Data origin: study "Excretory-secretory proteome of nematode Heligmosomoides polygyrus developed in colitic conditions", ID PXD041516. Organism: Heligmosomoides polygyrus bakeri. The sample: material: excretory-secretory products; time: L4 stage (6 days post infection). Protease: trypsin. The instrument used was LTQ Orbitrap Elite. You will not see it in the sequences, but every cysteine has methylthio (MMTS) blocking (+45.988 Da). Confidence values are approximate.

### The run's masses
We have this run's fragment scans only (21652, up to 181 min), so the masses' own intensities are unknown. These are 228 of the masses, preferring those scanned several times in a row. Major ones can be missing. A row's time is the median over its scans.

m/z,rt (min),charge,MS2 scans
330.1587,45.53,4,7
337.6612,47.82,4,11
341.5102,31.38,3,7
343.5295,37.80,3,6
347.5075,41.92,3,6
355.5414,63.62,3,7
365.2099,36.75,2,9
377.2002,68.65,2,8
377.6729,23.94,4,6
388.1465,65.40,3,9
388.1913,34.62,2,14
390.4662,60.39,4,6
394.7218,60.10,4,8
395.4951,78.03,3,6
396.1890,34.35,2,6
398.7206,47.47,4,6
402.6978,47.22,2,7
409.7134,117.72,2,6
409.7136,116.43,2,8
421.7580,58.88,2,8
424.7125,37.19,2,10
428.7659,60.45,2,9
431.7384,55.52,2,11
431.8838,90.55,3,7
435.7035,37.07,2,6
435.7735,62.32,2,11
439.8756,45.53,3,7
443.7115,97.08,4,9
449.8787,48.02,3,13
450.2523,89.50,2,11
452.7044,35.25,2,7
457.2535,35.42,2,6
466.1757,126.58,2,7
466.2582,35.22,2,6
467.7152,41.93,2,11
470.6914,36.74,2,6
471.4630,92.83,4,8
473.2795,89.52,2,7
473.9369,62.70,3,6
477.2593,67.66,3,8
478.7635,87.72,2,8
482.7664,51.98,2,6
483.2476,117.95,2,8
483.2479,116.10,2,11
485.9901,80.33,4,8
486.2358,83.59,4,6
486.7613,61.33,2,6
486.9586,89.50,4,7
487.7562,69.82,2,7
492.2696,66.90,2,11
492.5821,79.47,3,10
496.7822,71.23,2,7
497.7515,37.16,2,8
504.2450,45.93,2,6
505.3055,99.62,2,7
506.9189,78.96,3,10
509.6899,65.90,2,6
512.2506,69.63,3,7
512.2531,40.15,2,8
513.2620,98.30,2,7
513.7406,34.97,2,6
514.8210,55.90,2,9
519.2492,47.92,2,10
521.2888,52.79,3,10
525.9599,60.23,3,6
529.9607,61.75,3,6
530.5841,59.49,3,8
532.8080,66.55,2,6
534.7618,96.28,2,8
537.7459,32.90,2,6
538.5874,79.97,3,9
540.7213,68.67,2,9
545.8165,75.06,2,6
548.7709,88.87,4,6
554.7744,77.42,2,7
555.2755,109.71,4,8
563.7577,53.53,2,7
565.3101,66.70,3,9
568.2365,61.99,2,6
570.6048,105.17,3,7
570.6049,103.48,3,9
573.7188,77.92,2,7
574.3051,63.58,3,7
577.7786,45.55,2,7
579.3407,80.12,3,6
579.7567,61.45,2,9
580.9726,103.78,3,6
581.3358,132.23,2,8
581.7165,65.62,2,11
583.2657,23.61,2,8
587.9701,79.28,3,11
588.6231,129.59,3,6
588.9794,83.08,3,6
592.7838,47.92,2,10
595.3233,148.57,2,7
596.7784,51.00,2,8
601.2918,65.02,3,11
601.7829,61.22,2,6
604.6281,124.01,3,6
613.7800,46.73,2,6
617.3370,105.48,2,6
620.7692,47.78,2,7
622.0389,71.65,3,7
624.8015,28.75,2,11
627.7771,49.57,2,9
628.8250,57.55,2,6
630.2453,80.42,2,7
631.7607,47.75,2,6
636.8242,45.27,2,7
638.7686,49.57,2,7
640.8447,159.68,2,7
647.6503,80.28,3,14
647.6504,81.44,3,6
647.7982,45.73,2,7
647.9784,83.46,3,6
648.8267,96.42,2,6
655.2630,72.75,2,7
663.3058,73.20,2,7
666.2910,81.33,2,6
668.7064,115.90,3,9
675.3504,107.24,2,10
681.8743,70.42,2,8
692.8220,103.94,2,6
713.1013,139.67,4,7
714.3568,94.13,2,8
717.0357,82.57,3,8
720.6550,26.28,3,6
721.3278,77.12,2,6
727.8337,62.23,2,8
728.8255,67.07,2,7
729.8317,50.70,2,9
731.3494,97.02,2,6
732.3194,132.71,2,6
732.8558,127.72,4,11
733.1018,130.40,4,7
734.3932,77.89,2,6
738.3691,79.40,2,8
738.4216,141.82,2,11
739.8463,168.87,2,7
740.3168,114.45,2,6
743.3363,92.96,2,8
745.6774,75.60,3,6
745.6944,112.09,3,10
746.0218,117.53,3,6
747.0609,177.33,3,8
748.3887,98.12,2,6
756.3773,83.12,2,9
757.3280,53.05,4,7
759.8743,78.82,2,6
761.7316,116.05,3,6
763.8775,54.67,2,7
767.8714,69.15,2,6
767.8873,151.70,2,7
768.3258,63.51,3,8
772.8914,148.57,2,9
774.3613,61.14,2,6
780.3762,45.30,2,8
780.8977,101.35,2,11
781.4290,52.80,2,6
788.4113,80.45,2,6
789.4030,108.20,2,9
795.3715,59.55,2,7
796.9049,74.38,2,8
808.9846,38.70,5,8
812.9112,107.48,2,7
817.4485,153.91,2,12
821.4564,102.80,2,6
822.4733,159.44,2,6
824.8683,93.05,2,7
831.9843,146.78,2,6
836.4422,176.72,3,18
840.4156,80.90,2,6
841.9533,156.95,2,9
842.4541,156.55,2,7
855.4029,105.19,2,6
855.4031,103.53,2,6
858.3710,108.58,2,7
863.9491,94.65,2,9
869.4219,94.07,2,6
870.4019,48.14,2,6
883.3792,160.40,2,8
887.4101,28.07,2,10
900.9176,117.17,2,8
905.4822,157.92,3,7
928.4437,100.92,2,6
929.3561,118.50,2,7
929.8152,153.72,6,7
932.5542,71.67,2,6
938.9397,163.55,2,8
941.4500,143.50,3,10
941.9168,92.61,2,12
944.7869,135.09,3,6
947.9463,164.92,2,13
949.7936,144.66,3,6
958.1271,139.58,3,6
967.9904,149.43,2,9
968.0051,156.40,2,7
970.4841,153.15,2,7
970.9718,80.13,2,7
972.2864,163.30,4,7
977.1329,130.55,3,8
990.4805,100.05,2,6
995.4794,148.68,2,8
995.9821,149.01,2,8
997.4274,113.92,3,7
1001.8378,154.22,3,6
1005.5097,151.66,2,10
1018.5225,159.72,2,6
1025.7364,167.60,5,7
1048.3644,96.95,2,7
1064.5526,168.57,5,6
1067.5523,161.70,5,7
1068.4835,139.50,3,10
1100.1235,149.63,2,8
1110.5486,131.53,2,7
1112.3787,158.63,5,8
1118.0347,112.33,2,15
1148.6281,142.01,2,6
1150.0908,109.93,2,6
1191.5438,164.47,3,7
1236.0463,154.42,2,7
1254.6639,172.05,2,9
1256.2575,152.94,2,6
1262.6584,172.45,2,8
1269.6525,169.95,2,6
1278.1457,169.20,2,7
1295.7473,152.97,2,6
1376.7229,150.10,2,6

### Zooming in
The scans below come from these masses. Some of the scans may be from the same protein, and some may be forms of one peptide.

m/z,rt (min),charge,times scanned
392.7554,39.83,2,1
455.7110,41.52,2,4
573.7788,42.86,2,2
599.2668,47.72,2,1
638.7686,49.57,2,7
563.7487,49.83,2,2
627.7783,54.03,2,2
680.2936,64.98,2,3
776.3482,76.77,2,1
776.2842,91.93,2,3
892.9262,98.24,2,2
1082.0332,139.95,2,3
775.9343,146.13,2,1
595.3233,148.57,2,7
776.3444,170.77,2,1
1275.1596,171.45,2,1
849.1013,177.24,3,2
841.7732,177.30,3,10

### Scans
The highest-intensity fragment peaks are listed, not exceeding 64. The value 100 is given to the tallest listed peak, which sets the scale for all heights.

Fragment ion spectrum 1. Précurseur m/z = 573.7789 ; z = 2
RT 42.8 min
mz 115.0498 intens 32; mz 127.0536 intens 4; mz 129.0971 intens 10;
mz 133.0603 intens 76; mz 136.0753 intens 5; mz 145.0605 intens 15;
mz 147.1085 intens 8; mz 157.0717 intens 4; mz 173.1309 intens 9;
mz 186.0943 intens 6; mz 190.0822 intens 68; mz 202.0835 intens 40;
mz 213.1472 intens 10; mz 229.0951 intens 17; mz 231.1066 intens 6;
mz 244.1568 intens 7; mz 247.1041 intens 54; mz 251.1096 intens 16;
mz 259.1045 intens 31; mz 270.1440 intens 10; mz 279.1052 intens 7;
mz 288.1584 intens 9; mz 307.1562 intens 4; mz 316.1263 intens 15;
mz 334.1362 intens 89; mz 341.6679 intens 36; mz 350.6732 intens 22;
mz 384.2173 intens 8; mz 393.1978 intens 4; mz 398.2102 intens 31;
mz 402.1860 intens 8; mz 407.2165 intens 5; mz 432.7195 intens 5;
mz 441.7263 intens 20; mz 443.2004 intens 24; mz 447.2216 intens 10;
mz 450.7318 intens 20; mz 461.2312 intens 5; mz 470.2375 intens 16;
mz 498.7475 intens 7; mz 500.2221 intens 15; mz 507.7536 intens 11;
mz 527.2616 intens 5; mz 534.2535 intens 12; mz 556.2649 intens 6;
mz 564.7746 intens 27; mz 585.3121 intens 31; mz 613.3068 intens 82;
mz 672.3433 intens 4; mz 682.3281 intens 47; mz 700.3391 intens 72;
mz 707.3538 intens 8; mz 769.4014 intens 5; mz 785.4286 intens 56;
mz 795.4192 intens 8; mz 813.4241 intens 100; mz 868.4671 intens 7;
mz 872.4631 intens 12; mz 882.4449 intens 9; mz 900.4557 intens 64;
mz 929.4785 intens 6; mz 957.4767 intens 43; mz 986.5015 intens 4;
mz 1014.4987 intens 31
Ion assignments: [(115.05, "y2-H2O"), (133.06, "y2"), (145.06, "int(SG)"), (190.08, "y3"), (202.08, "int(SGG)"), (229.10, "y4-H2O"), (247.10, "y4"), (259.10, "int(SGGG)"), (270.14, "int(SIS-H2O)"), (288.16, "int(SIS)"), (307.16, "b6^2+"), (316.13, "y5-H2O"), (334.14, "y5"), (341.67, "b7-H2O^2+"), (350.67, "b7^2+"), (398.21, "b8-H2O^2+"), (407.22, "b8^2+"), (441.73, "b9-H2O^2+"), (443.20, "b4"), (447.22, "y6"), (450.73, "b9^2+"), (470.24, "b10-H2O^2+"), (498.75, "b11-H2O^2+"), (500.22, "b5"), (507.75, "b11^2+"), (527.26, "b12-H2O^2+"), (534.25, "y7"), (564.77, "parent-H2O^2+"), (585.31, "a6"), (613.31, "b6"), (672.34, "a7"), (682.33, "b7-H2O"), (700.34, "b7"), (785.43, "a8"), (795.42, "b8-H2O"), (813.42, "b8"), (872.46, "a9"), (882.44, "b9-H2O"), (900.46, "b9"), (929.48, "a10"), (957.48, "b10"), (986.50, "a11"), (1014.50, "b11")]
Leading candidate: RGNDGISISGGGG
How sure: high, 99%
From: a variant or close relative of Col_cuticle_N domain-containing protein (HPBE_LOCUS6824, A0A183FIR9)

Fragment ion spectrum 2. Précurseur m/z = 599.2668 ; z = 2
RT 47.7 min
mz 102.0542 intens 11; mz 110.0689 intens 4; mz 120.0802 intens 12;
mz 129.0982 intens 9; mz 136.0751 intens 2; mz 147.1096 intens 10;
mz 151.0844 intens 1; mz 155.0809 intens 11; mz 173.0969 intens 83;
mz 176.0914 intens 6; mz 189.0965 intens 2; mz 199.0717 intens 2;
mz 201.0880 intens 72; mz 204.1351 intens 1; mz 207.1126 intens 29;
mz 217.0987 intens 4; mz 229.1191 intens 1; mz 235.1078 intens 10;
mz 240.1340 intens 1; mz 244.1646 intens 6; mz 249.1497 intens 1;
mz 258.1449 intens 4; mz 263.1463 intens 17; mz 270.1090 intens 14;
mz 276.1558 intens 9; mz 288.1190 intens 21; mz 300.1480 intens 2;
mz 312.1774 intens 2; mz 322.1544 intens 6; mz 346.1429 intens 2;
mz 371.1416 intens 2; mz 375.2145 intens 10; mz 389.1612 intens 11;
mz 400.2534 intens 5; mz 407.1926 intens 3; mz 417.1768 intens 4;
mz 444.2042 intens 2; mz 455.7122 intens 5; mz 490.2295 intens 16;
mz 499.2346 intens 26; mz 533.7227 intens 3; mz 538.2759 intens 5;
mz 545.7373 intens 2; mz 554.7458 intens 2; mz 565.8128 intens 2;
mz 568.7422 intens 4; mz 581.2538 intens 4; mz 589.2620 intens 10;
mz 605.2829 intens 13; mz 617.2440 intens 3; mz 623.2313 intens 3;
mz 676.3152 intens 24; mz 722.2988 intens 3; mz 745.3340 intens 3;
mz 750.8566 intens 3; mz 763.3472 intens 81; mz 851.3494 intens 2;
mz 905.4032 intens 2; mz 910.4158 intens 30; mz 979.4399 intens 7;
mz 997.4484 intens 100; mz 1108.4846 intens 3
Ion assignments: [(102.05, "E immonium"), (120.08, "F immonium"), (201.09, "b2"), (207.11, "int(SF-CO)"), (217.10, "int(SF-H2O)"), (229.12, "int(VE)"), (235.11, "int(SF)"), (258.14, "y2-H2O"), (270.11, "b3-H2O"), (276.16, "y2"), (288.12, "b3"), (417.18, "b4-H2O"), (455.71, "y8^2+"), (554.75, "y10-H2O^2+"), (605.28, "y5"), (676.32, "y6"), (745.33, "y7-H2O"), (763.35, "y7"), (910.42, "y8"), (979.44, "y9-H2O"), (997.45, "y9"), (1108.48, "y10-H2O")]
Leading candidate: AESFSADDVEK
How sure: high, 99%
From: GLOBIN domain-containing protein (A0A183F3E5)

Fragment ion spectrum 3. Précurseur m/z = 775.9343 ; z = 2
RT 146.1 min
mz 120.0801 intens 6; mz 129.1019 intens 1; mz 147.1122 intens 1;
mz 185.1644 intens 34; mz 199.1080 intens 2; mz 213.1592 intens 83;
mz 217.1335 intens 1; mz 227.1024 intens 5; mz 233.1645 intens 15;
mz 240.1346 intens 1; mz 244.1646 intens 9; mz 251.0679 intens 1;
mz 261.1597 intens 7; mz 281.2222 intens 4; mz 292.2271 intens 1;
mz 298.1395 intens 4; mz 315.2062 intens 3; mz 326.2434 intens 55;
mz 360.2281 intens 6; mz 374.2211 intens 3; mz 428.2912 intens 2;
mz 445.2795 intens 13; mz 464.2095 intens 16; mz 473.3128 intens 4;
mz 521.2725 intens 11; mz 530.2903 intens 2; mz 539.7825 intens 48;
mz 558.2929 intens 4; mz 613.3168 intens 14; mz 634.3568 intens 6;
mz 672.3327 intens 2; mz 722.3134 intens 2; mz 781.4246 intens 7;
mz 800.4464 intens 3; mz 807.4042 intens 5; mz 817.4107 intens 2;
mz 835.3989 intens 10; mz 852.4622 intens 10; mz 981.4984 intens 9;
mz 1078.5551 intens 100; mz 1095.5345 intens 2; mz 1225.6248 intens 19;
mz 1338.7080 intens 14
Ion assignments: [(120.08, "F immonium"), (129.10, "y1-H2O"), (147.11, "y1"), (185.16, "a2"), (199.11, "int(PE-CO)"), (213.16, "b2"), (227.10, "int(PE)"), (233.16, "int(LF-CO)"), (244.16, "y2"), (261.16, "int(LF)"), (298.14, "int(PEA)"), (326.24, "b3"), (360.23, "int(VLF)"), (473.31, "b4"), (521.27, "y5"), (539.78, "y10^2+"), (558.29, "int(PEAFI)"), (613.32, "y11^2+"), (634.36, "y6"), (781.42, "y7"), (852.46, "y8"), (981.50, "y9"), (1078.56, "y10"), (1225.62, "y11"), (1338.71, "y12")]
Leading candidate: LVLFPEAFIGGYPK
How sure: high, 99%
From: CN hydrolase domain-containing protein (HPBE_LOCUS18922, A0A3P8EN65)

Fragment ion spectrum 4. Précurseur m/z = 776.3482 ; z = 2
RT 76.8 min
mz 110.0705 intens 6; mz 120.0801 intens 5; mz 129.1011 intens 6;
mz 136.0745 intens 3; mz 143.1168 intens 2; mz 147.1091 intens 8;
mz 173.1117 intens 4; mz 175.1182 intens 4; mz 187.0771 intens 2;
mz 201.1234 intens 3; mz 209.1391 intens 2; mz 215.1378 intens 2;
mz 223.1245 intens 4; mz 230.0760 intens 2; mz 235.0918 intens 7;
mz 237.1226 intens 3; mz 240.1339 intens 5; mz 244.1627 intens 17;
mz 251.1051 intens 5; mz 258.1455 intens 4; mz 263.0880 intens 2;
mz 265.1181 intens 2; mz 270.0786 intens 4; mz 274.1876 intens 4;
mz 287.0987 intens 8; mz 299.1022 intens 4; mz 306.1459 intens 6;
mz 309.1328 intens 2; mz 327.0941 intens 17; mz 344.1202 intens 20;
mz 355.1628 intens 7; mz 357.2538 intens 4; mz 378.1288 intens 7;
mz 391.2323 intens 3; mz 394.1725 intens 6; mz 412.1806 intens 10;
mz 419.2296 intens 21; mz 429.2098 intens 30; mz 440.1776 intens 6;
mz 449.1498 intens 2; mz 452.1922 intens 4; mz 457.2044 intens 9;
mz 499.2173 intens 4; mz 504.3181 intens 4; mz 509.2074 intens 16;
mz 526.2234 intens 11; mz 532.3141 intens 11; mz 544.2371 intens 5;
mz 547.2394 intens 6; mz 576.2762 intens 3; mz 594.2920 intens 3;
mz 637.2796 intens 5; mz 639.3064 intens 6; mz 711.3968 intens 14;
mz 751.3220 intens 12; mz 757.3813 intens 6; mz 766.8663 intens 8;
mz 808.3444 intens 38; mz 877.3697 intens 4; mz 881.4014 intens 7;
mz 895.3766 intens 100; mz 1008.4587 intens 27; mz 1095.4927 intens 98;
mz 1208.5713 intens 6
Ion assignments: [(129.10, "y1-H2O"), (201.12, "int(IS)"), (230.08, "int(ND)"), (240.13, "int(GIS-H2O)"), (258.15, "int(GIS)"), (287.10, "b3"), (327.09, "b4-NH3"), (344.12, "b4"), (429.21, "a5"), (440.18, "b5-NH3"), (457.20, "b5"), (526.22, "b6-H2O"), (544.24, "b6"), (637.28, "y7"), (639.31, "b7-H2O"), (751.32, "y9"), (808.34, "y10"), (877.37, "y11-H2O"), (895.38, "y11"), (1008.46, "y12"), (1095.49, "y13"), (1208.57, "y14")]
Leading candidate: GNDGISISGGGGAGGCVK
How sure: high, 99%
From: Col_cuticle_N domain-containing protein (HPBE_LOCUS6824, A0A183FIR9)

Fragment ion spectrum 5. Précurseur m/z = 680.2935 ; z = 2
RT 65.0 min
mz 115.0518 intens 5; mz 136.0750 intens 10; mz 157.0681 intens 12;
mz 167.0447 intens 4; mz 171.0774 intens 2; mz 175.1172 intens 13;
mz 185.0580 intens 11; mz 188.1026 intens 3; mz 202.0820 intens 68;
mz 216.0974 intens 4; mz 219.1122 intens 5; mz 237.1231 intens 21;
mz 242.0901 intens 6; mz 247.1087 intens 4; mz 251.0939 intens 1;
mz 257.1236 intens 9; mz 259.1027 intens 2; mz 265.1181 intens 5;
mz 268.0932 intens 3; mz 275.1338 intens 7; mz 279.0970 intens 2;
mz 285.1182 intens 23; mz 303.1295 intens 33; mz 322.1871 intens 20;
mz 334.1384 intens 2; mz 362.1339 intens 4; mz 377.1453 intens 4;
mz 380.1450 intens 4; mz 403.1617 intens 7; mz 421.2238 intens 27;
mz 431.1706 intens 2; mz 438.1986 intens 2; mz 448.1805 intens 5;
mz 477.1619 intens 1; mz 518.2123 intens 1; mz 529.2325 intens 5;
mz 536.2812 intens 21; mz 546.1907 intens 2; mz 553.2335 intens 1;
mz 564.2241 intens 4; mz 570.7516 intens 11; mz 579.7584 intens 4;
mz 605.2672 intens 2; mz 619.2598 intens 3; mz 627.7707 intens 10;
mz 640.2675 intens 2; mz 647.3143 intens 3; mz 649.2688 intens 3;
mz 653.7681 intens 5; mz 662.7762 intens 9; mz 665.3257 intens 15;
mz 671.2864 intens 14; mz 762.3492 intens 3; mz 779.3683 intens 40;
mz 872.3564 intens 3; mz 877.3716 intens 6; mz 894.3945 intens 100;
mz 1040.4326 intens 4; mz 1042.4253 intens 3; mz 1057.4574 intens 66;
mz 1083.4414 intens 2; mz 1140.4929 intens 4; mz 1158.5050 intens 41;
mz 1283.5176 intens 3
Ion assignments: [(136.08, "Y immonium"), (175.12, "y1"), (185.06, "b2-NH3"), (188.10, "int(NT-CO)"), (202.08, "b2"), (216.10, "int(NT)"), (237.12, "int(TY-CO)"), (247.11, "int(TY-H2O)"), (265.12, "int(TY)"), (275.13, "a3"), (279.10, "int(YD)"), (285.12, "b3-H2O"), (303.13, "b3"), (322.19, "y2"), (362.13, "int(TYD-H2O)"), (380.15, "int(TYD)"), (448.18, "b4-H2O"), (529.23, "y8^2+"), (536.28, "y4"), (570.75, "y9-H2O^2+"), (579.76, "y9^2+"), (627.77, "y10-H2O^2+"), (647.31, "y5-H2O"), (665.33, "y5"), (671.29, "parent-H2O^2+"), (779.37, "y6"), (877.37, "y7-NH3"), (894.39, "y7"), (1040.43, "y8-NH3"), (1057.46, "y8"), (1140.49, "y9-H2O"), (1158.51, "y9")]
Leading candidate: SNTYDNEDVFR
How sure: high, 99%
From: GLOBIN domain-containing protein (A0A183F3E5)

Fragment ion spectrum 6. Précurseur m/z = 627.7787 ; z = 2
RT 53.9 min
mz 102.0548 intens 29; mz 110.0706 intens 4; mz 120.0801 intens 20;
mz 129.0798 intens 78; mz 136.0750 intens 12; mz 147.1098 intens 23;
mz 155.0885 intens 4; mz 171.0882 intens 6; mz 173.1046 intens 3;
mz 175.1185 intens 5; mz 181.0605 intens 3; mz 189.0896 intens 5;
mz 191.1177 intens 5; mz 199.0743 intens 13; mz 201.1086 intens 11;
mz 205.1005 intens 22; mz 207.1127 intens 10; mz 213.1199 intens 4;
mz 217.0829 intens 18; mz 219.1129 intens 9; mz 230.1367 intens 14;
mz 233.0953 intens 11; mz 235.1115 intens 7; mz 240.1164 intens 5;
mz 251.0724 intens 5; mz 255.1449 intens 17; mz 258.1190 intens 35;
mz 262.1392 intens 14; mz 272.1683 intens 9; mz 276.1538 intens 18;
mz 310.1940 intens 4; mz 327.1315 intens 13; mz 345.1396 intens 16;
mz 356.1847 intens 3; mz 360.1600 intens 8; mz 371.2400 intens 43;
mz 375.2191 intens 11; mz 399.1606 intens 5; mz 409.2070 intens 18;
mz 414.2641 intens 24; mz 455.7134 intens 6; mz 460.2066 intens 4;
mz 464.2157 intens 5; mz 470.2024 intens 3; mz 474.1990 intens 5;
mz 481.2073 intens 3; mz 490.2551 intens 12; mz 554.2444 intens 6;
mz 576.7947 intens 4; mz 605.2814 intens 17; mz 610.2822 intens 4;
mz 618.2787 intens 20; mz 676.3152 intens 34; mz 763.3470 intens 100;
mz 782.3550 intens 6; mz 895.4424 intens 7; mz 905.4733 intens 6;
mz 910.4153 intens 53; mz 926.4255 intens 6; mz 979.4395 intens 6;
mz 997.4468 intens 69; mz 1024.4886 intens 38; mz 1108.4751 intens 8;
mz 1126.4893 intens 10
Relative to scan 2, the neutral mass is about 57.02 Da heavier. The peaks in common include that scan's y2, y5, y6, y7, y8, y8^2+ and y9. Moved by the same mass: scan 2's b3 to 345.14 (b4 here).
Ion assignments: [(102.05, "E immonium"), (120.08, "F immonium"), (276.15, "y2"), (327.13, "b4-H2O"), (345.14, "b4"), (375.22, "y3"), (455.71, "y8^2+"), (474.20, "b5-H2O"), (490.26, "y4"), (605.28, "y5"), (676.32, "y6"), (763.35, "y7"), (910.42, "y8"), (979.44, "y9-H2O"), (997.45, "y9"), (1108.48, "y10-H2O"), (1126.49, "y10")]
Leading candidate: GAESFSADDVEK
How sure: high, 99%
From: GLOBIN domain-containing protein (A0A183F3E5)

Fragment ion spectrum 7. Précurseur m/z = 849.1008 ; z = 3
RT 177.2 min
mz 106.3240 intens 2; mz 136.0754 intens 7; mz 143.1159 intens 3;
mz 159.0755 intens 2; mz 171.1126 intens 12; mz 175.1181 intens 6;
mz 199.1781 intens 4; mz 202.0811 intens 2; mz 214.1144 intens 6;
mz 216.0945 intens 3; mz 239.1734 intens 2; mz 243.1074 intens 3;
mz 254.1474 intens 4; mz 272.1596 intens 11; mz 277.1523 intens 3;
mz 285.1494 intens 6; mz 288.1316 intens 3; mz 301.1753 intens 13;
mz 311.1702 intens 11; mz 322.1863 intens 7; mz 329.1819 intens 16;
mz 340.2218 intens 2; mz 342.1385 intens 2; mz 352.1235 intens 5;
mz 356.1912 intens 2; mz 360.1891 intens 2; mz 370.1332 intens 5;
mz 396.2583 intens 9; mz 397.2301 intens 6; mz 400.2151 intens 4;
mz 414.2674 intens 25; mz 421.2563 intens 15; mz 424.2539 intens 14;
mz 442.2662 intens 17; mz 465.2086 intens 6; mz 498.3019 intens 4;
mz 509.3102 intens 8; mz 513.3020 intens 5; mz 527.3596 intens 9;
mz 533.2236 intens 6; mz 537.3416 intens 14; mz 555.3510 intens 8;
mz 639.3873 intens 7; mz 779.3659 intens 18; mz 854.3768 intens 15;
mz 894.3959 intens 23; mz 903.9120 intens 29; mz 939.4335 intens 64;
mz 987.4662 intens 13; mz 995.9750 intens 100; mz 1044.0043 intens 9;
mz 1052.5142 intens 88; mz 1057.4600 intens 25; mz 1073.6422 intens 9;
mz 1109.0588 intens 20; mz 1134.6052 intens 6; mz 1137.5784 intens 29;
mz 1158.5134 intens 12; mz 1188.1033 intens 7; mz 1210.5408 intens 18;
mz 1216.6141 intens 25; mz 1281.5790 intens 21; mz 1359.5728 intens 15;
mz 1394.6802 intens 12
Ion assignments: none
Leading candidate: not identified

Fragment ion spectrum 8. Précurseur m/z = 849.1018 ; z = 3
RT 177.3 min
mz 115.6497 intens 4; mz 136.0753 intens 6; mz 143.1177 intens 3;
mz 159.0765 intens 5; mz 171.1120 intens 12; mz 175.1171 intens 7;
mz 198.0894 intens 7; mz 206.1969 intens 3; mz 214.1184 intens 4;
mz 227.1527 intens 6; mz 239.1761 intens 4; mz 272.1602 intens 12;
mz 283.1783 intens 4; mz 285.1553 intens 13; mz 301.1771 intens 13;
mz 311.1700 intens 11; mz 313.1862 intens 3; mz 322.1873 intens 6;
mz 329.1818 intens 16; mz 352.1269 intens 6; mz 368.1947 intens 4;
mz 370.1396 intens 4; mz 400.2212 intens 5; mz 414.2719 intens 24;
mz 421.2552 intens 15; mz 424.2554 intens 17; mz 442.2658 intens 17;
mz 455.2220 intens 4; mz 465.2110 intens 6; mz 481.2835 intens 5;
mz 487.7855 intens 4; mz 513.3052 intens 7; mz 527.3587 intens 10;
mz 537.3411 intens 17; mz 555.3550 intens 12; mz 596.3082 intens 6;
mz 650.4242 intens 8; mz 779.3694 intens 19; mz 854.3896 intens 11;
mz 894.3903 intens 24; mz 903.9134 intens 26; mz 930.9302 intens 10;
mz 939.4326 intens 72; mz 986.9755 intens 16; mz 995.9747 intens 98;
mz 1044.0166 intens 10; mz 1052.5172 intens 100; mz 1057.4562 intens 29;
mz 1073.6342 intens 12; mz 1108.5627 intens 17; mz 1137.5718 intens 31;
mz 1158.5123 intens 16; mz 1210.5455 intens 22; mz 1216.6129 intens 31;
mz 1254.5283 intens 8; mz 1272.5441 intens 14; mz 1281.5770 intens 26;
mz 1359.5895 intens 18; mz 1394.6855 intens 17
Ion assignments: none
Leading candidate: unassigned

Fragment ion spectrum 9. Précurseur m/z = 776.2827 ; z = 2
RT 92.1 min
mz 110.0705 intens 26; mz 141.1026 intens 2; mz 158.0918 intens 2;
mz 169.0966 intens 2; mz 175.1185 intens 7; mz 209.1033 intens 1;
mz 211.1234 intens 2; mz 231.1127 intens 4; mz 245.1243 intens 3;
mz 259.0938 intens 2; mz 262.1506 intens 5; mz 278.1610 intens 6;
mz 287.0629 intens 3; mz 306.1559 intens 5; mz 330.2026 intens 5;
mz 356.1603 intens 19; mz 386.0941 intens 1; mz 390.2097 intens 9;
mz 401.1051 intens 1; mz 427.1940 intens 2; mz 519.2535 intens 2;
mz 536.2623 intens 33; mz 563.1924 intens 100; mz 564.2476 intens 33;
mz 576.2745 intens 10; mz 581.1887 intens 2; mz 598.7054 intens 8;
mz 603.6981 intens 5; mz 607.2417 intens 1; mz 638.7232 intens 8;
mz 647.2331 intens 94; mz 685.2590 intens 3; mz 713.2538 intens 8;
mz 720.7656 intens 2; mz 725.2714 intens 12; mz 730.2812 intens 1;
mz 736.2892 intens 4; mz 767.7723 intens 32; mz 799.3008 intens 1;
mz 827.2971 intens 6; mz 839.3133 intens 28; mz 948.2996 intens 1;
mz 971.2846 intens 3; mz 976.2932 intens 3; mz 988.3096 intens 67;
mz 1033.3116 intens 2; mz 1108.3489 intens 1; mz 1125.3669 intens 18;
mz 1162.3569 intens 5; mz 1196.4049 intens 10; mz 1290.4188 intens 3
Ion assignments: [(110.07, "H immonium"), (141.10, "int(PA-CO)"), (158.09, "y1-NH3"), (169.10, "int(PA)"), (175.12, "y1"), (209.10, "int(AH)"), (231.11, "a2"), (245.12, "y2-NH3"), (262.15, "y2"), (287.06, "int(HC)"), (306.16, "int(PAH)"), (356.16, "b3"), (390.21, "y3"), (401.11, "int(HCN)"), (427.19, "b4"), (519.25, "y4"), (563.19, "y9^2+"), (576.27, "y5"), (598.71, "y10^2+"), (638.72, "y11-NH3^2+"), (647.23, "y11^2+"), (685.26, "a6"), (713.25, "b6"), (720.77, "y12^2+"), (725.27, "y6"), (767.77, "parent-NH3^2+"), (799.30, "a7"), (827.30, "b7"), (839.31, "y7"), (948.30, "a8"), (971.28, "y8-NH3"), (976.29, "b8"), (988.31, "y8"), (1033.31, "b9"), (1108.35, "y9-NH3"), (1125.37, "y9"), (1162.36, "b10"), (1196.40, "y10"), (1290.42, "b11")]
Leading candidate: [Gln->pyro-Glu]-QFPAHCNCGEQSR
How sure: high, 99%
From: Col_cuticle_N domain-containing protein (HPBE_LOCUS6824, A0A183FIR9)

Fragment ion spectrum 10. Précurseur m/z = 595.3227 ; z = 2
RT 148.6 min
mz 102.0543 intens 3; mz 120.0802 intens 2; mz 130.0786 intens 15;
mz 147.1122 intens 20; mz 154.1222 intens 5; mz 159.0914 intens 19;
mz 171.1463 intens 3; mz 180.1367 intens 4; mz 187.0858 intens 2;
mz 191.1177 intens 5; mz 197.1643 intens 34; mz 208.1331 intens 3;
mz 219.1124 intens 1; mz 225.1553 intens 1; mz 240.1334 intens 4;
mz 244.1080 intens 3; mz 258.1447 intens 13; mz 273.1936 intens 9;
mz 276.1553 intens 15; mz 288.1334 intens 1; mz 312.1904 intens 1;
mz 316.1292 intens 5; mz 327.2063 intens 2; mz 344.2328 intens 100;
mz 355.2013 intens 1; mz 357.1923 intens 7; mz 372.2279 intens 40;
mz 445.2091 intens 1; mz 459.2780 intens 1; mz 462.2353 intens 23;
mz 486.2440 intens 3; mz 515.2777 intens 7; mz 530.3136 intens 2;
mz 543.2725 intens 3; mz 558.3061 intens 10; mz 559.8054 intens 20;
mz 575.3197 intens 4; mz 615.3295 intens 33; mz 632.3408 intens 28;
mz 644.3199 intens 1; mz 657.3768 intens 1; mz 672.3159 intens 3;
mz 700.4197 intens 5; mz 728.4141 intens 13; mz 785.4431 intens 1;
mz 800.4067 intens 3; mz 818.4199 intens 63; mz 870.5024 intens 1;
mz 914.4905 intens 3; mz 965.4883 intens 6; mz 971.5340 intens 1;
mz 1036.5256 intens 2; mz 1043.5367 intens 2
Ion assignments: none
Leading candidate: unidentified

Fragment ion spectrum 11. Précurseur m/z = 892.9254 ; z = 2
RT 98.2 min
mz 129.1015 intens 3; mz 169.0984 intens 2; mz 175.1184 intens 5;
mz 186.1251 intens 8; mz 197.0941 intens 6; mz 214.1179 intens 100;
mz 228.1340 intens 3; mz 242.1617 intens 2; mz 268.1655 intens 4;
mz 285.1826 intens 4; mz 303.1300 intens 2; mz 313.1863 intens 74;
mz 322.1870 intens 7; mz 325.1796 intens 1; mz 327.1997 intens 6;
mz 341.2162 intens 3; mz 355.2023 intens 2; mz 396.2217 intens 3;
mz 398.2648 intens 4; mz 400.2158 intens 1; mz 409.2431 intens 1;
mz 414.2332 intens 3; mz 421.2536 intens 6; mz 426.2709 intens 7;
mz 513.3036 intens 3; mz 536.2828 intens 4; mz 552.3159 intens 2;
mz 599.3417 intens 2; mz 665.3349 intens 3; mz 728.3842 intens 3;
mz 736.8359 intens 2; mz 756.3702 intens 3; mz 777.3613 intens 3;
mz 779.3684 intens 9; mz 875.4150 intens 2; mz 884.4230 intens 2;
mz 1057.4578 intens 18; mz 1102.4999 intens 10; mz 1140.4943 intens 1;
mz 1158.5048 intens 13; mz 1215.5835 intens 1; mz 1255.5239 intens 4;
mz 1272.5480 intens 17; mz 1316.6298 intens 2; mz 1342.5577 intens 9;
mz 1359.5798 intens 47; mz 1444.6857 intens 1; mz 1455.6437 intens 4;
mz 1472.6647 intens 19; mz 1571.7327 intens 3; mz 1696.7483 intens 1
Against scan 5, this peptide measures about 425.26 Da heavier. Shared peaks include scan 5's y1, y2, y4, y6, y8 and y9.
Ion assignments: [(175.12, "y1"), (186.13, "a2"), (197.09, "b2-NH3"), (214.12, "b2"), (303.13, "int(SNT)"), (313.19, "b3"), (322.19, "y2"), (327.20, "int(NVL)"), (409.24, "b4-NH3"), (414.23, "int(NVLS)"), (421.25, "y3"), (426.27, "b4"), (513.30, "b5"), (536.28, "y4"), (736.84, "y12^2+"), (777.36, "y13-H2O^2+"), (779.37, "y6"), (1057.46, "y8"), (1140.49, "y9-H2O"), (1158.50, "y9"), (1255.52, "y10-NH3"), (1272.55, "y10"), (1342.56, "y11-NH3"), (1359.58, "y11"), (1455.64, "y12-NH3"), (1472.66, "y12"), (1571.73, "y13")]
Leading candidate: VNVLSNTYDNEDVFR
How sure: high, 99%
From: GLOBIN domain-containing protein (A0A183F3E5)

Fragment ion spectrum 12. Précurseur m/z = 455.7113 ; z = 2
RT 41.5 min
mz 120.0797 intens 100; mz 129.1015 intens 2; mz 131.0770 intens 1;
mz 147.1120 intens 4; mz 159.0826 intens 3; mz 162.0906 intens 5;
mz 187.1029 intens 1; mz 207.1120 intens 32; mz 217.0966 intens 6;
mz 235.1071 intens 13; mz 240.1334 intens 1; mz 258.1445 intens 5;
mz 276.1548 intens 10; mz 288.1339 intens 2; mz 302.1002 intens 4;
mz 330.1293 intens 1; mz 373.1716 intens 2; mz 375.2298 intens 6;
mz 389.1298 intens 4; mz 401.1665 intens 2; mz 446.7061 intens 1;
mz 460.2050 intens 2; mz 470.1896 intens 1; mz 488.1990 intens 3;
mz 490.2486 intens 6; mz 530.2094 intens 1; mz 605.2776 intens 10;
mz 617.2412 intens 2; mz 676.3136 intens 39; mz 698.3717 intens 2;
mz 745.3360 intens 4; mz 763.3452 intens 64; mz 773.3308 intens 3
Against scan 2, this peptide measures about 287.11 Da lighter. Recurring here: that scan's y2, y5, y6 and y7.
Ion assignments: [(120.08, "F immonium"), (129.10, "y1-H2O"), (147.11, "y1"), (207.11, "a2"), (217.10, "b2-H2O"), (235.11, "b2"), (258.14, "y2-H2O"), (276.15, "y2"), (288.13, "b3-H2O"), (302.10, "int(ADD)"), (330.13, "int(DDV)"), (373.17, "y7-H2O^2+"), (389.13, "int(SADD)"), (401.17, "int(ADDV)"), (446.71, "parent-H2O^2+"), (490.25, "y4"), (605.28, "y5"), (676.31, "y6"), (745.34, "y7-H2O"), (763.35, "y7")]
Leading candidate: FSADDVEK
How sure: high, 99%
From: GLOBIN domain-containing protein (A0A183F3E5)

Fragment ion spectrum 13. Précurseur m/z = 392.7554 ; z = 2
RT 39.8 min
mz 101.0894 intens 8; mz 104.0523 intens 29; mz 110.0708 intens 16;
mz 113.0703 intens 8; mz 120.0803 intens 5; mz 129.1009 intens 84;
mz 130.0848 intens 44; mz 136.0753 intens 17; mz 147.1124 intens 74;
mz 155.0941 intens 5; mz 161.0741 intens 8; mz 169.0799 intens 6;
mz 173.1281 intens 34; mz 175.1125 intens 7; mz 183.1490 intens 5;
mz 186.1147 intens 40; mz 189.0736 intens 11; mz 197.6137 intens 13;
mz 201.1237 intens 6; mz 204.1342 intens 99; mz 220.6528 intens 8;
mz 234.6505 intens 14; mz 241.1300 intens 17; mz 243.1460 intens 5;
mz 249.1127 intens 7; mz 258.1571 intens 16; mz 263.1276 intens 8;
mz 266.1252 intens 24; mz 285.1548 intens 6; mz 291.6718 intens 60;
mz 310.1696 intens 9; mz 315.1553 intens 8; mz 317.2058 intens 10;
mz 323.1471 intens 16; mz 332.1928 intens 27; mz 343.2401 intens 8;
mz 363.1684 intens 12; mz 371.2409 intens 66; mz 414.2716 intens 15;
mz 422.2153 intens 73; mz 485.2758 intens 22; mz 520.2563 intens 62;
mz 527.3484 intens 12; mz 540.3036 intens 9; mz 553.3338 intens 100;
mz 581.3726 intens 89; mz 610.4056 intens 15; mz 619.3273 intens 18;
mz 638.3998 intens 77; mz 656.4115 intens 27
Ion assignments: [(129.10, "y1-H2O"), (130.08, "y1-NH3"), (147.11, "y1"), (204.13, "y2"), (234.65, "b4^2+"), (241.13, "b2-NH3"), (258.16, "b2"), (371.24, "b3"), (414.27, "y4"), (581.37, "b5"), (610.41, "a6"), (638.40, "b6")]
Leading candidate: TRLPLGK
How sure: fairly high, 95%
From: GLOBIN domain-containing protein (A0A183F3E5)

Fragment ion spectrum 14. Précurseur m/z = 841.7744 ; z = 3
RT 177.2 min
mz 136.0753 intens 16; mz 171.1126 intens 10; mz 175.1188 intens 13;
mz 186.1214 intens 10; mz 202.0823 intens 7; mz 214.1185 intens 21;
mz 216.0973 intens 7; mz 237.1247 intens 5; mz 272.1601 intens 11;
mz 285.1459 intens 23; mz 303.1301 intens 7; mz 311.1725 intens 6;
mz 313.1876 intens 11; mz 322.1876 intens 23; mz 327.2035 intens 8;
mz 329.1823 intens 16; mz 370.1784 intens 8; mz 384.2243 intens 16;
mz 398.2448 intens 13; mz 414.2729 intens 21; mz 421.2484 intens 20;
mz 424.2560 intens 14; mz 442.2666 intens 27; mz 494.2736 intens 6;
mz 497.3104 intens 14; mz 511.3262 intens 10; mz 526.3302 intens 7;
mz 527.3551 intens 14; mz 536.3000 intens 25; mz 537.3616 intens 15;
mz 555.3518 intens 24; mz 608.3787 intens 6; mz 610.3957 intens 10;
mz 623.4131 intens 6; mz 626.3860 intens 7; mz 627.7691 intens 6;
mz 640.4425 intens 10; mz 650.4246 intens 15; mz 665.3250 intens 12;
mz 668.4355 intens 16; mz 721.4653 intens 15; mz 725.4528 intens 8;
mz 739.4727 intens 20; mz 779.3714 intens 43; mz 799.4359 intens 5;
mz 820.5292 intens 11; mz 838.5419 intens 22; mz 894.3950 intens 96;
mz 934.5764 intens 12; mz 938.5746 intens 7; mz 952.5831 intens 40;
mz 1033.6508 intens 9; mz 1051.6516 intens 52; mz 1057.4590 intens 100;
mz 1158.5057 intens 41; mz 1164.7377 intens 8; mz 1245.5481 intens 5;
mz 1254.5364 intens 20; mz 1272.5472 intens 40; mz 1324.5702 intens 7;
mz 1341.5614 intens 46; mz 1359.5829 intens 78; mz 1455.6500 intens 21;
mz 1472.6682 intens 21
Against scan 11, the neutral mass is about 738.47 Da heavier. The peaks in common include that scan's y1, y2, y6, y8, y9, y10, y11 and y12. Moved by the same mass: scan 11's b2 to 952.58 (b10 here), b3 to 1051.65 (b11 here), b4 to 1164.74 (b12 here).
Ion assignments: [(136.08, "Y immonium"), (171.11, "b2"), (175.12, "y1"), (202.08, "int(SN)"), (214.12, "int(VN)"), (216.10, "int(NT)"), (272.16, "b3"), (303.13, "int(SNT)"), (311.17, "b4-H2O"), (313.19, "int(VNV)"), (322.19, "y2"), (327.20, "int(NVL)"), (329.18, "b4"), (384.22, "int(AVNV)"), (414.27, "a5"), (424.26, "b5-H2O"), (442.27, "b5"), (527.36, "a6"), (555.35, "b6"), (627.77, "y10-H2O^2+"), (640.44, "a7"), (650.42, "b7-H2O"), (665.33, "y5"), (668.44, "b7"), (721.47, "b8-H2O"), (739.47, "b8"), (779.37, "y6"), (820.53, "b9-H2O"), (838.54, "b9"), (894.40, "y7"), (934.58, "b10-H2O"), (952.58, "b10"), (1033.65, "b11-H2O"), (1051.65, "b11"), (1057.46, "y8"), (1158.51, "y9"), (1164.74, "b12"), (1254.54, "y10-H2O"), (1272.55, "y10"), (1341.56, "y11-H2O"), (1359.58, "y11"), (1455.65, "y12-NH3"), (1472.67, "y12")]
Leading candidate: LGTGLLLAVNVLSNTYDNEDVFR
How sure: high, 99%
From: GLOBIN domain-containing protein (A0A183F3E5)

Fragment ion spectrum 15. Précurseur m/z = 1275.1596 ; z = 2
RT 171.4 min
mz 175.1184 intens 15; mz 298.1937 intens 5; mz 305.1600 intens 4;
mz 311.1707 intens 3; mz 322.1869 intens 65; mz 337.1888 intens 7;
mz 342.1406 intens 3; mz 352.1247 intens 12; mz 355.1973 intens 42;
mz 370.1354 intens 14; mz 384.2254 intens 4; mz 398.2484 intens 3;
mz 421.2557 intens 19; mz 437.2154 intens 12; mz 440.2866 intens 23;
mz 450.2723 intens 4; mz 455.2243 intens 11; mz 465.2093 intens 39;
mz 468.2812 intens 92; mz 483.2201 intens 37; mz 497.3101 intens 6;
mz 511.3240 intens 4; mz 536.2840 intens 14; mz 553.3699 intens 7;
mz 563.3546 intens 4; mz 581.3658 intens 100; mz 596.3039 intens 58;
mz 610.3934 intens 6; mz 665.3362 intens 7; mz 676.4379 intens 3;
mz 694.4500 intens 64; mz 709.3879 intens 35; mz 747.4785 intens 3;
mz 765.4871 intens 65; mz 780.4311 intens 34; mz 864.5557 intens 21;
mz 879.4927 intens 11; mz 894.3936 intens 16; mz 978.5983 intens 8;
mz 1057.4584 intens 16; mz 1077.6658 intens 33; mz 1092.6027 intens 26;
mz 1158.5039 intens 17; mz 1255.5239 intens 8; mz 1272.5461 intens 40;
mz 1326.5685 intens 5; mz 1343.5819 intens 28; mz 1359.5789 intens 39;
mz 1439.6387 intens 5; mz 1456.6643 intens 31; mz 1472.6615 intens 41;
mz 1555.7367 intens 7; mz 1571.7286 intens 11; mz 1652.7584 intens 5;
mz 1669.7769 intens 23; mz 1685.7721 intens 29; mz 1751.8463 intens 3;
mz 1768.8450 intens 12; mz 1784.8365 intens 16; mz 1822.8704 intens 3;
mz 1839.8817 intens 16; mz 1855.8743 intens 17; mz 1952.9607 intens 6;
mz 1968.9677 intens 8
Relative to scan 14, this peptide measures about 26.00 Da heavier. The peaks in common include that scan's y1, y2, y7, y8, y9, y10, y11 and y12. Shifted by that mass: scan 14's b5 to 468.28, b6 to 581.37, b7 to 694.45, b8 to 765.49, b9 to 864.56.
Ion assignments: [(175.12, "y1"), (305.16, "y2-NH3"), (322.19, "y2"), (337.19, "b4-H2O"), (355.20, "b4"), (384.23, "int(AVNV)"), (421.26, "y3"), (440.29, "a5"), (450.27, "b5-H2O"), (468.28, "b5"), (536.28, "y4"), (553.37, "a6"), (563.35, "b6-H2O"), (581.37, "b6"), (676.44, "b7-H2O"), (694.45, "b7"), (747.48, "b8-H2O"), (765.49, "b8"), (864.56, "b9"), (894.39, "y7"), (978.60, "b10"), (1057.46, "y8"), (1077.67, "b11"), (1158.50, "y9"), (1255.52, "y10-NH3"), (1272.55, "y10"), (1359.58, "y11"), (1472.66, "y12"), (1571.73, "y13"), (1685.77, "y14"), (1784.84, "y15"), (1855.87, "y16"), (1968.97, "y17")]
Leading candidate: [Delta:H(2)C(2)]-LGTGLLLAVNVLSNTYDNEDVFR
How sure: fairly high, 90%
From: GLOBIN domain-containing protein (A0A183F3E5)

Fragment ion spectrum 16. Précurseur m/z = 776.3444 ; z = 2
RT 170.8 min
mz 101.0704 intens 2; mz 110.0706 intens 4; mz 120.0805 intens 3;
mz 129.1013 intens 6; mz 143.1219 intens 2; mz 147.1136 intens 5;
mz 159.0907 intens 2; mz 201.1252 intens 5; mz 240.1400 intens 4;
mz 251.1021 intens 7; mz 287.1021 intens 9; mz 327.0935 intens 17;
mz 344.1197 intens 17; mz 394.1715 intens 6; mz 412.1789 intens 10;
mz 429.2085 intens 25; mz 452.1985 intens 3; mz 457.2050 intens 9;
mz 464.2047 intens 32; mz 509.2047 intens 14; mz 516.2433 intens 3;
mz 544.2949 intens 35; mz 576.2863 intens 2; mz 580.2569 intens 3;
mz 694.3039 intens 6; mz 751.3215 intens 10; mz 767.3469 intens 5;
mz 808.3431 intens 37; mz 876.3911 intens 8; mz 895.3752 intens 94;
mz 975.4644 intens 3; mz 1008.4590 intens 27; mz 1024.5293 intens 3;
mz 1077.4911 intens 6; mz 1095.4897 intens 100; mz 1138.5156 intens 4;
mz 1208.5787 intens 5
Same precursor as scan 4, but 94 min later. The peaks in common include that scan's b4, b5, y9, y10, y11, y12, y13 and y14.
Ion assignments: [(129.10, "y1-H2O"), (147.11, "y1"), (201.13, "int(IS)"), (327.09, "b4-NH3"), (344.12, "b4"), (429.21, "a5"), (452.20, "y4"), (457.21, "b5"), (580.26, "y6"), (694.30, "y8"), (751.32, "y9"), (767.35, "parent-H2O^2+"), (808.34, "y10"), (895.38, "y11"), (1008.46, "y12"), (1095.49, "y13"), (1208.58, "y14")]
Leading candidate: GNDGISISGGGGAGGCVK
How sure: high, 99%
From: Col_cuticle_N domain-containing protein (HPBE_LOCUS6824, A0A183FIR9)

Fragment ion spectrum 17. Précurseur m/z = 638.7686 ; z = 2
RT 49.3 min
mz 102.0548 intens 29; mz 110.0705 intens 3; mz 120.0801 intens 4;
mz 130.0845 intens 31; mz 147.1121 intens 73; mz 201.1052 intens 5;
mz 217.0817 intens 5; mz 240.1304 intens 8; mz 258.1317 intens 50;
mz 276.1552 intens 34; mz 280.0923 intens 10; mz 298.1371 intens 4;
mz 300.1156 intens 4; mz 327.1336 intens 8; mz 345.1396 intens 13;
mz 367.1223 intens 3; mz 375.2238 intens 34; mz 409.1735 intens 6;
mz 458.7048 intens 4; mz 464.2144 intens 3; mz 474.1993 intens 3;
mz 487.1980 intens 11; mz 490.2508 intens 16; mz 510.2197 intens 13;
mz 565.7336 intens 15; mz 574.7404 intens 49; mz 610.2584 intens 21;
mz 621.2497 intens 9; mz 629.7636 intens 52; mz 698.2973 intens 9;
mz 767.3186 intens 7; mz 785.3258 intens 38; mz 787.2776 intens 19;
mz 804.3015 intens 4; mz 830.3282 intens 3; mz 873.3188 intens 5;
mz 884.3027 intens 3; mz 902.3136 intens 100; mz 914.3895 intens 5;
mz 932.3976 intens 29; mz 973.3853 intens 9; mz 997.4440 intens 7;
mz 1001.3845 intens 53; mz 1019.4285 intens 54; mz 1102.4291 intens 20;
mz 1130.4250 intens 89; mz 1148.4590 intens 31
Relative to scan 6, this peptide measures about 21.98 Da heavier. Shared peaks include scan 6's b4, y2, y3 and y4. Moved by the same mass: scan 6's y6 to 698.30, y7 to 785.33, y8 to 932.40, y9 to 1019.43.
Ion assignments: [(102.05, "E immonium"), (120.08, "F immonium"), (130.08, "y1-NH3"), (147.11, "y1"), (217.08, "int(ES)"), (276.16, "y2"), (327.13, "b4-H2O"), (345.14, "b4"), (375.22, "y3"), (474.20, "b5-H2O"), (490.25, "y4"), (510.22, "y9^2+"), (565.73, "y10-H2O^2+"), (574.74, "y10^2+"), (610.26, "y11^2+"), (629.76, "parent-H2O^2+"), (698.30, "y6"), (767.32, "y7-H2O"), (785.33, "y7"), (884.30, "b9-H2O"), (902.31, "b9"), (914.39, "y8-H2O"), (932.40, "y8"), (973.39, "a10"), (1001.38, "b10"), (1019.43, "y9"), (1102.43, "a11"), (1130.43, "b11")]
Leading candidate: GAESFSADDVEK + a sodium ion in place of a proton (+21.982 Da) (site open)
How sure: fairly high, 90%
From: GLOBIN domain-containing protein (A0A183F3E5)

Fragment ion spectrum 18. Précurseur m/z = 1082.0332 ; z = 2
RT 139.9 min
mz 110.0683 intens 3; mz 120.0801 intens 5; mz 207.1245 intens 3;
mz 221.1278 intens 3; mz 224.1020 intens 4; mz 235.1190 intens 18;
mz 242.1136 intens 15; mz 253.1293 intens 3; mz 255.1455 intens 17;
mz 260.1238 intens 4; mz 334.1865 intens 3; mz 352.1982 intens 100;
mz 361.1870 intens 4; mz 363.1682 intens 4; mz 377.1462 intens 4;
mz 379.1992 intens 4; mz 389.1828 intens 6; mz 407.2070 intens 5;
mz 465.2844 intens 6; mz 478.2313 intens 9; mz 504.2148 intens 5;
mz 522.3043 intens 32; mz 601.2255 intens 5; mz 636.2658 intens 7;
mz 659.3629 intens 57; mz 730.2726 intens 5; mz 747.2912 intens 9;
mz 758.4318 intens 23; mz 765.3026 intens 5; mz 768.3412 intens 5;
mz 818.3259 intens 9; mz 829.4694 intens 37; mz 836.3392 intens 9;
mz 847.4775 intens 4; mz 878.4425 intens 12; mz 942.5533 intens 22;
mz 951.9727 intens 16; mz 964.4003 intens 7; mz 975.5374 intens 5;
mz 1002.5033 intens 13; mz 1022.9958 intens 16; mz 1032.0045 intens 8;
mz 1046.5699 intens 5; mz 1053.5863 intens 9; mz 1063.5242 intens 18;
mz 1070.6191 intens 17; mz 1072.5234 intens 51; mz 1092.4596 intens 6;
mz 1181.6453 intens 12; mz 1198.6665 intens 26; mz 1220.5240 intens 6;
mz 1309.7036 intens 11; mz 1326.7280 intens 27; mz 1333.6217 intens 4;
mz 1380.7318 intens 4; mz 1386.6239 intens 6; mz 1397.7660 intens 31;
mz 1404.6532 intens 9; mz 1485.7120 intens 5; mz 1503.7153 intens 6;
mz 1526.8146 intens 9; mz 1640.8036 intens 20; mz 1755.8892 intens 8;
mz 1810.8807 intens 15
Ion assignments: [(110.07, "H immonium"), (120.08, "F immonium"), (242.11, "b3-H2O"), (260.12, "b3"), (389.18, "b4-H2O"), (504.21, "b5-NH3"), (636.27, "b6"), (747.29, "b7-H2O"), (765.30, "b7"), (818.33, "b8-H2O"), (836.34, "b8"), (964.40, "b9"), (1092.46, "b10"), (1220.52, "b11"), (1333.62, "b12"), (1386.62, "b13-H2O"), (1404.65, "b13")]
Leading candidate: GTTFNDEAQQQLAKHGLPHA
How sure: fairly high, 90%
From: GLOBIN domain-containing protein (A0A183F3E5)

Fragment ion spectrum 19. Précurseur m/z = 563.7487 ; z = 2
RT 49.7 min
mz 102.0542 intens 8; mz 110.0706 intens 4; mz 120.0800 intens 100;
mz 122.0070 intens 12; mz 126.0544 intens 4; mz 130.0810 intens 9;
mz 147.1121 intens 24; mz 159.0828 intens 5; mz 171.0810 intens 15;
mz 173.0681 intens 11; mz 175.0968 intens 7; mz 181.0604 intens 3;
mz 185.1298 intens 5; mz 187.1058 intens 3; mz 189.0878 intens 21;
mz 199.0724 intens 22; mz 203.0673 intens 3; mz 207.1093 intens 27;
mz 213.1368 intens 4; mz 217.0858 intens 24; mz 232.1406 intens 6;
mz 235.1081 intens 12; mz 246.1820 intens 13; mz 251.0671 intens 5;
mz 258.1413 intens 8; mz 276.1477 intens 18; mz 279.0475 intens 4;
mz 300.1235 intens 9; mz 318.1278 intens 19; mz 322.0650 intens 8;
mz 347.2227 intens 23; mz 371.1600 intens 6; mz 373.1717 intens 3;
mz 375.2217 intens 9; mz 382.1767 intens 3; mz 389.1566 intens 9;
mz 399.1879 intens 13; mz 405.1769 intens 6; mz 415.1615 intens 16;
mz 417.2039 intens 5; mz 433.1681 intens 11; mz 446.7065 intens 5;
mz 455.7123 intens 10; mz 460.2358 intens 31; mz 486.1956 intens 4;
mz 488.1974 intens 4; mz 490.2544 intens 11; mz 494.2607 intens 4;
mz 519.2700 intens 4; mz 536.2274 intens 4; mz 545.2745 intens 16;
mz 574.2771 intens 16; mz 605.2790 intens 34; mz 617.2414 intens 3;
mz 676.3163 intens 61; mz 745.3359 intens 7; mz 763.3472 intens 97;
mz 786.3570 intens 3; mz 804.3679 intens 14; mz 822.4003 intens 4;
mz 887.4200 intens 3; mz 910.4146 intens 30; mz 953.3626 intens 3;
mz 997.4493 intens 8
Compared with scan 2, this peptide measures about 71.04 Da lighter. The peaks in common include scan 2's y5, y6, y7, y8, y8^2+ and y9. Shifted by that mass: that scan's b3 to 217.09 (b2 here).
Ion assignments: [(102.05, "a1"), (120.08, "F immonium"), (147.11, "y1"), (189.09, "a2"), (199.07, "b2-H2O"), (217.09, "b2"), (235.11, "int(SF)"), (258.14, "y2-H2O"), (373.17, "y7-H2O^2+"), (375.22, "y3"), (382.18, "y7^2+"), (433.17, "b4-H2O"), (446.71, "y8-H2O^2+"), (455.71, "y8^2+"), (490.25, "y4"), (605.28, "y5"), (676.32, "y6"), (745.34, "y7-H2O"), (763.35, "y7"), (910.41, "y8"), (997.45, "y9")]
Leading candidate: ESFSADDVEK
How sure: high, 99%
From: GLOBIN domain-containing protein (A0A183F3E5)

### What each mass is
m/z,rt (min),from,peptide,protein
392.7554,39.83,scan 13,TRLPLGK,GLOBIN domain-containing protein (A0A183F3E5)
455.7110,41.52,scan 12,FSADDVEK,GLOBIN domain-containing protein (A0A183F3E5)
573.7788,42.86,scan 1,RGNDGISISGGGG,a variant or close relative of Col_cuticle_N domain-containing protein (A0A183FIR9)
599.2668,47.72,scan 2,AESFSADDVEK,GLOBIN domain-containing protein (A0A183F3E5)
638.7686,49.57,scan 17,GAESFSADDVEK + a sodium ion in place of a proton (+21.982 Da) (site open),GLOBIN domain-containing protein (A0A183F3E5)
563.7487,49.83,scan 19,ESFSADDVEK,GLOBIN domain-containing protein (A0A183F3E5)
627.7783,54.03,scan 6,GAESFSADDVEK,GLOBIN domain-containing protein (A0A183F3E5)
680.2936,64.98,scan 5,SNTYDNEDVFR,GLOBIN domain-containing protein (A0A183F3E5)
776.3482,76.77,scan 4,GNDGISISGGGGAGGCVK,Col_cuticle_N domain-containing protein (A0A183FIR9)
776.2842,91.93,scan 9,[Gln->pyro-Glu]-QFPAHCNCGEQSR,Col_cuticle_N domain-containing protein (A0A183FIR9)
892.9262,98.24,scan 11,VNVLSNTYDNEDVFR,GLOBIN domain-containing protein (A0A183F3E5)
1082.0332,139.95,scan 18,GTTFNDEAQQQLAKHGLPHA,GLOBIN domain-containing protein (A0A183F3E5)
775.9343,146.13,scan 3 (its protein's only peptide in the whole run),LVLFPEAFIGGYPK,CN hydrolase domain-containing protein (A0A3P8EN65) (rests on one peptide)
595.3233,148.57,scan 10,unknown,-
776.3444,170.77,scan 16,GNDGISISGGGGAGGCVK,Col_cuticle_N domain-containing protein (A0A183FIR9)
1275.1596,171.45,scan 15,[Delta:H(2)C(2)]-LGTGLLLAVNVLSNTYDNEDVFR,GLOBIN domain-containing protein (A0A183F3E5)
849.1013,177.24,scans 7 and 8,unknown,-
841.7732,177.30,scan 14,LGTGLLLAVNVLSNTYDNEDVFR,GLOBIN domain-containing protein (A0A183F3E5)

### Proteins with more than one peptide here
- Scans 1, 4, 9 and 16: 3 peptides of Col_cuticle_N domain-containing protein (HPBE_LOCUS6824, A0A183FIR9) or of its close relatives.
- Scans 2, 5, 6, 11, 12, 13, 14, 15, 17, 18 and 19: 9 peptides of GLOBIN domain-containing protein (A0A183F3E5). These scans cover residues 2-8, 36-47, 54-76 and 126-145 of its 145 residues.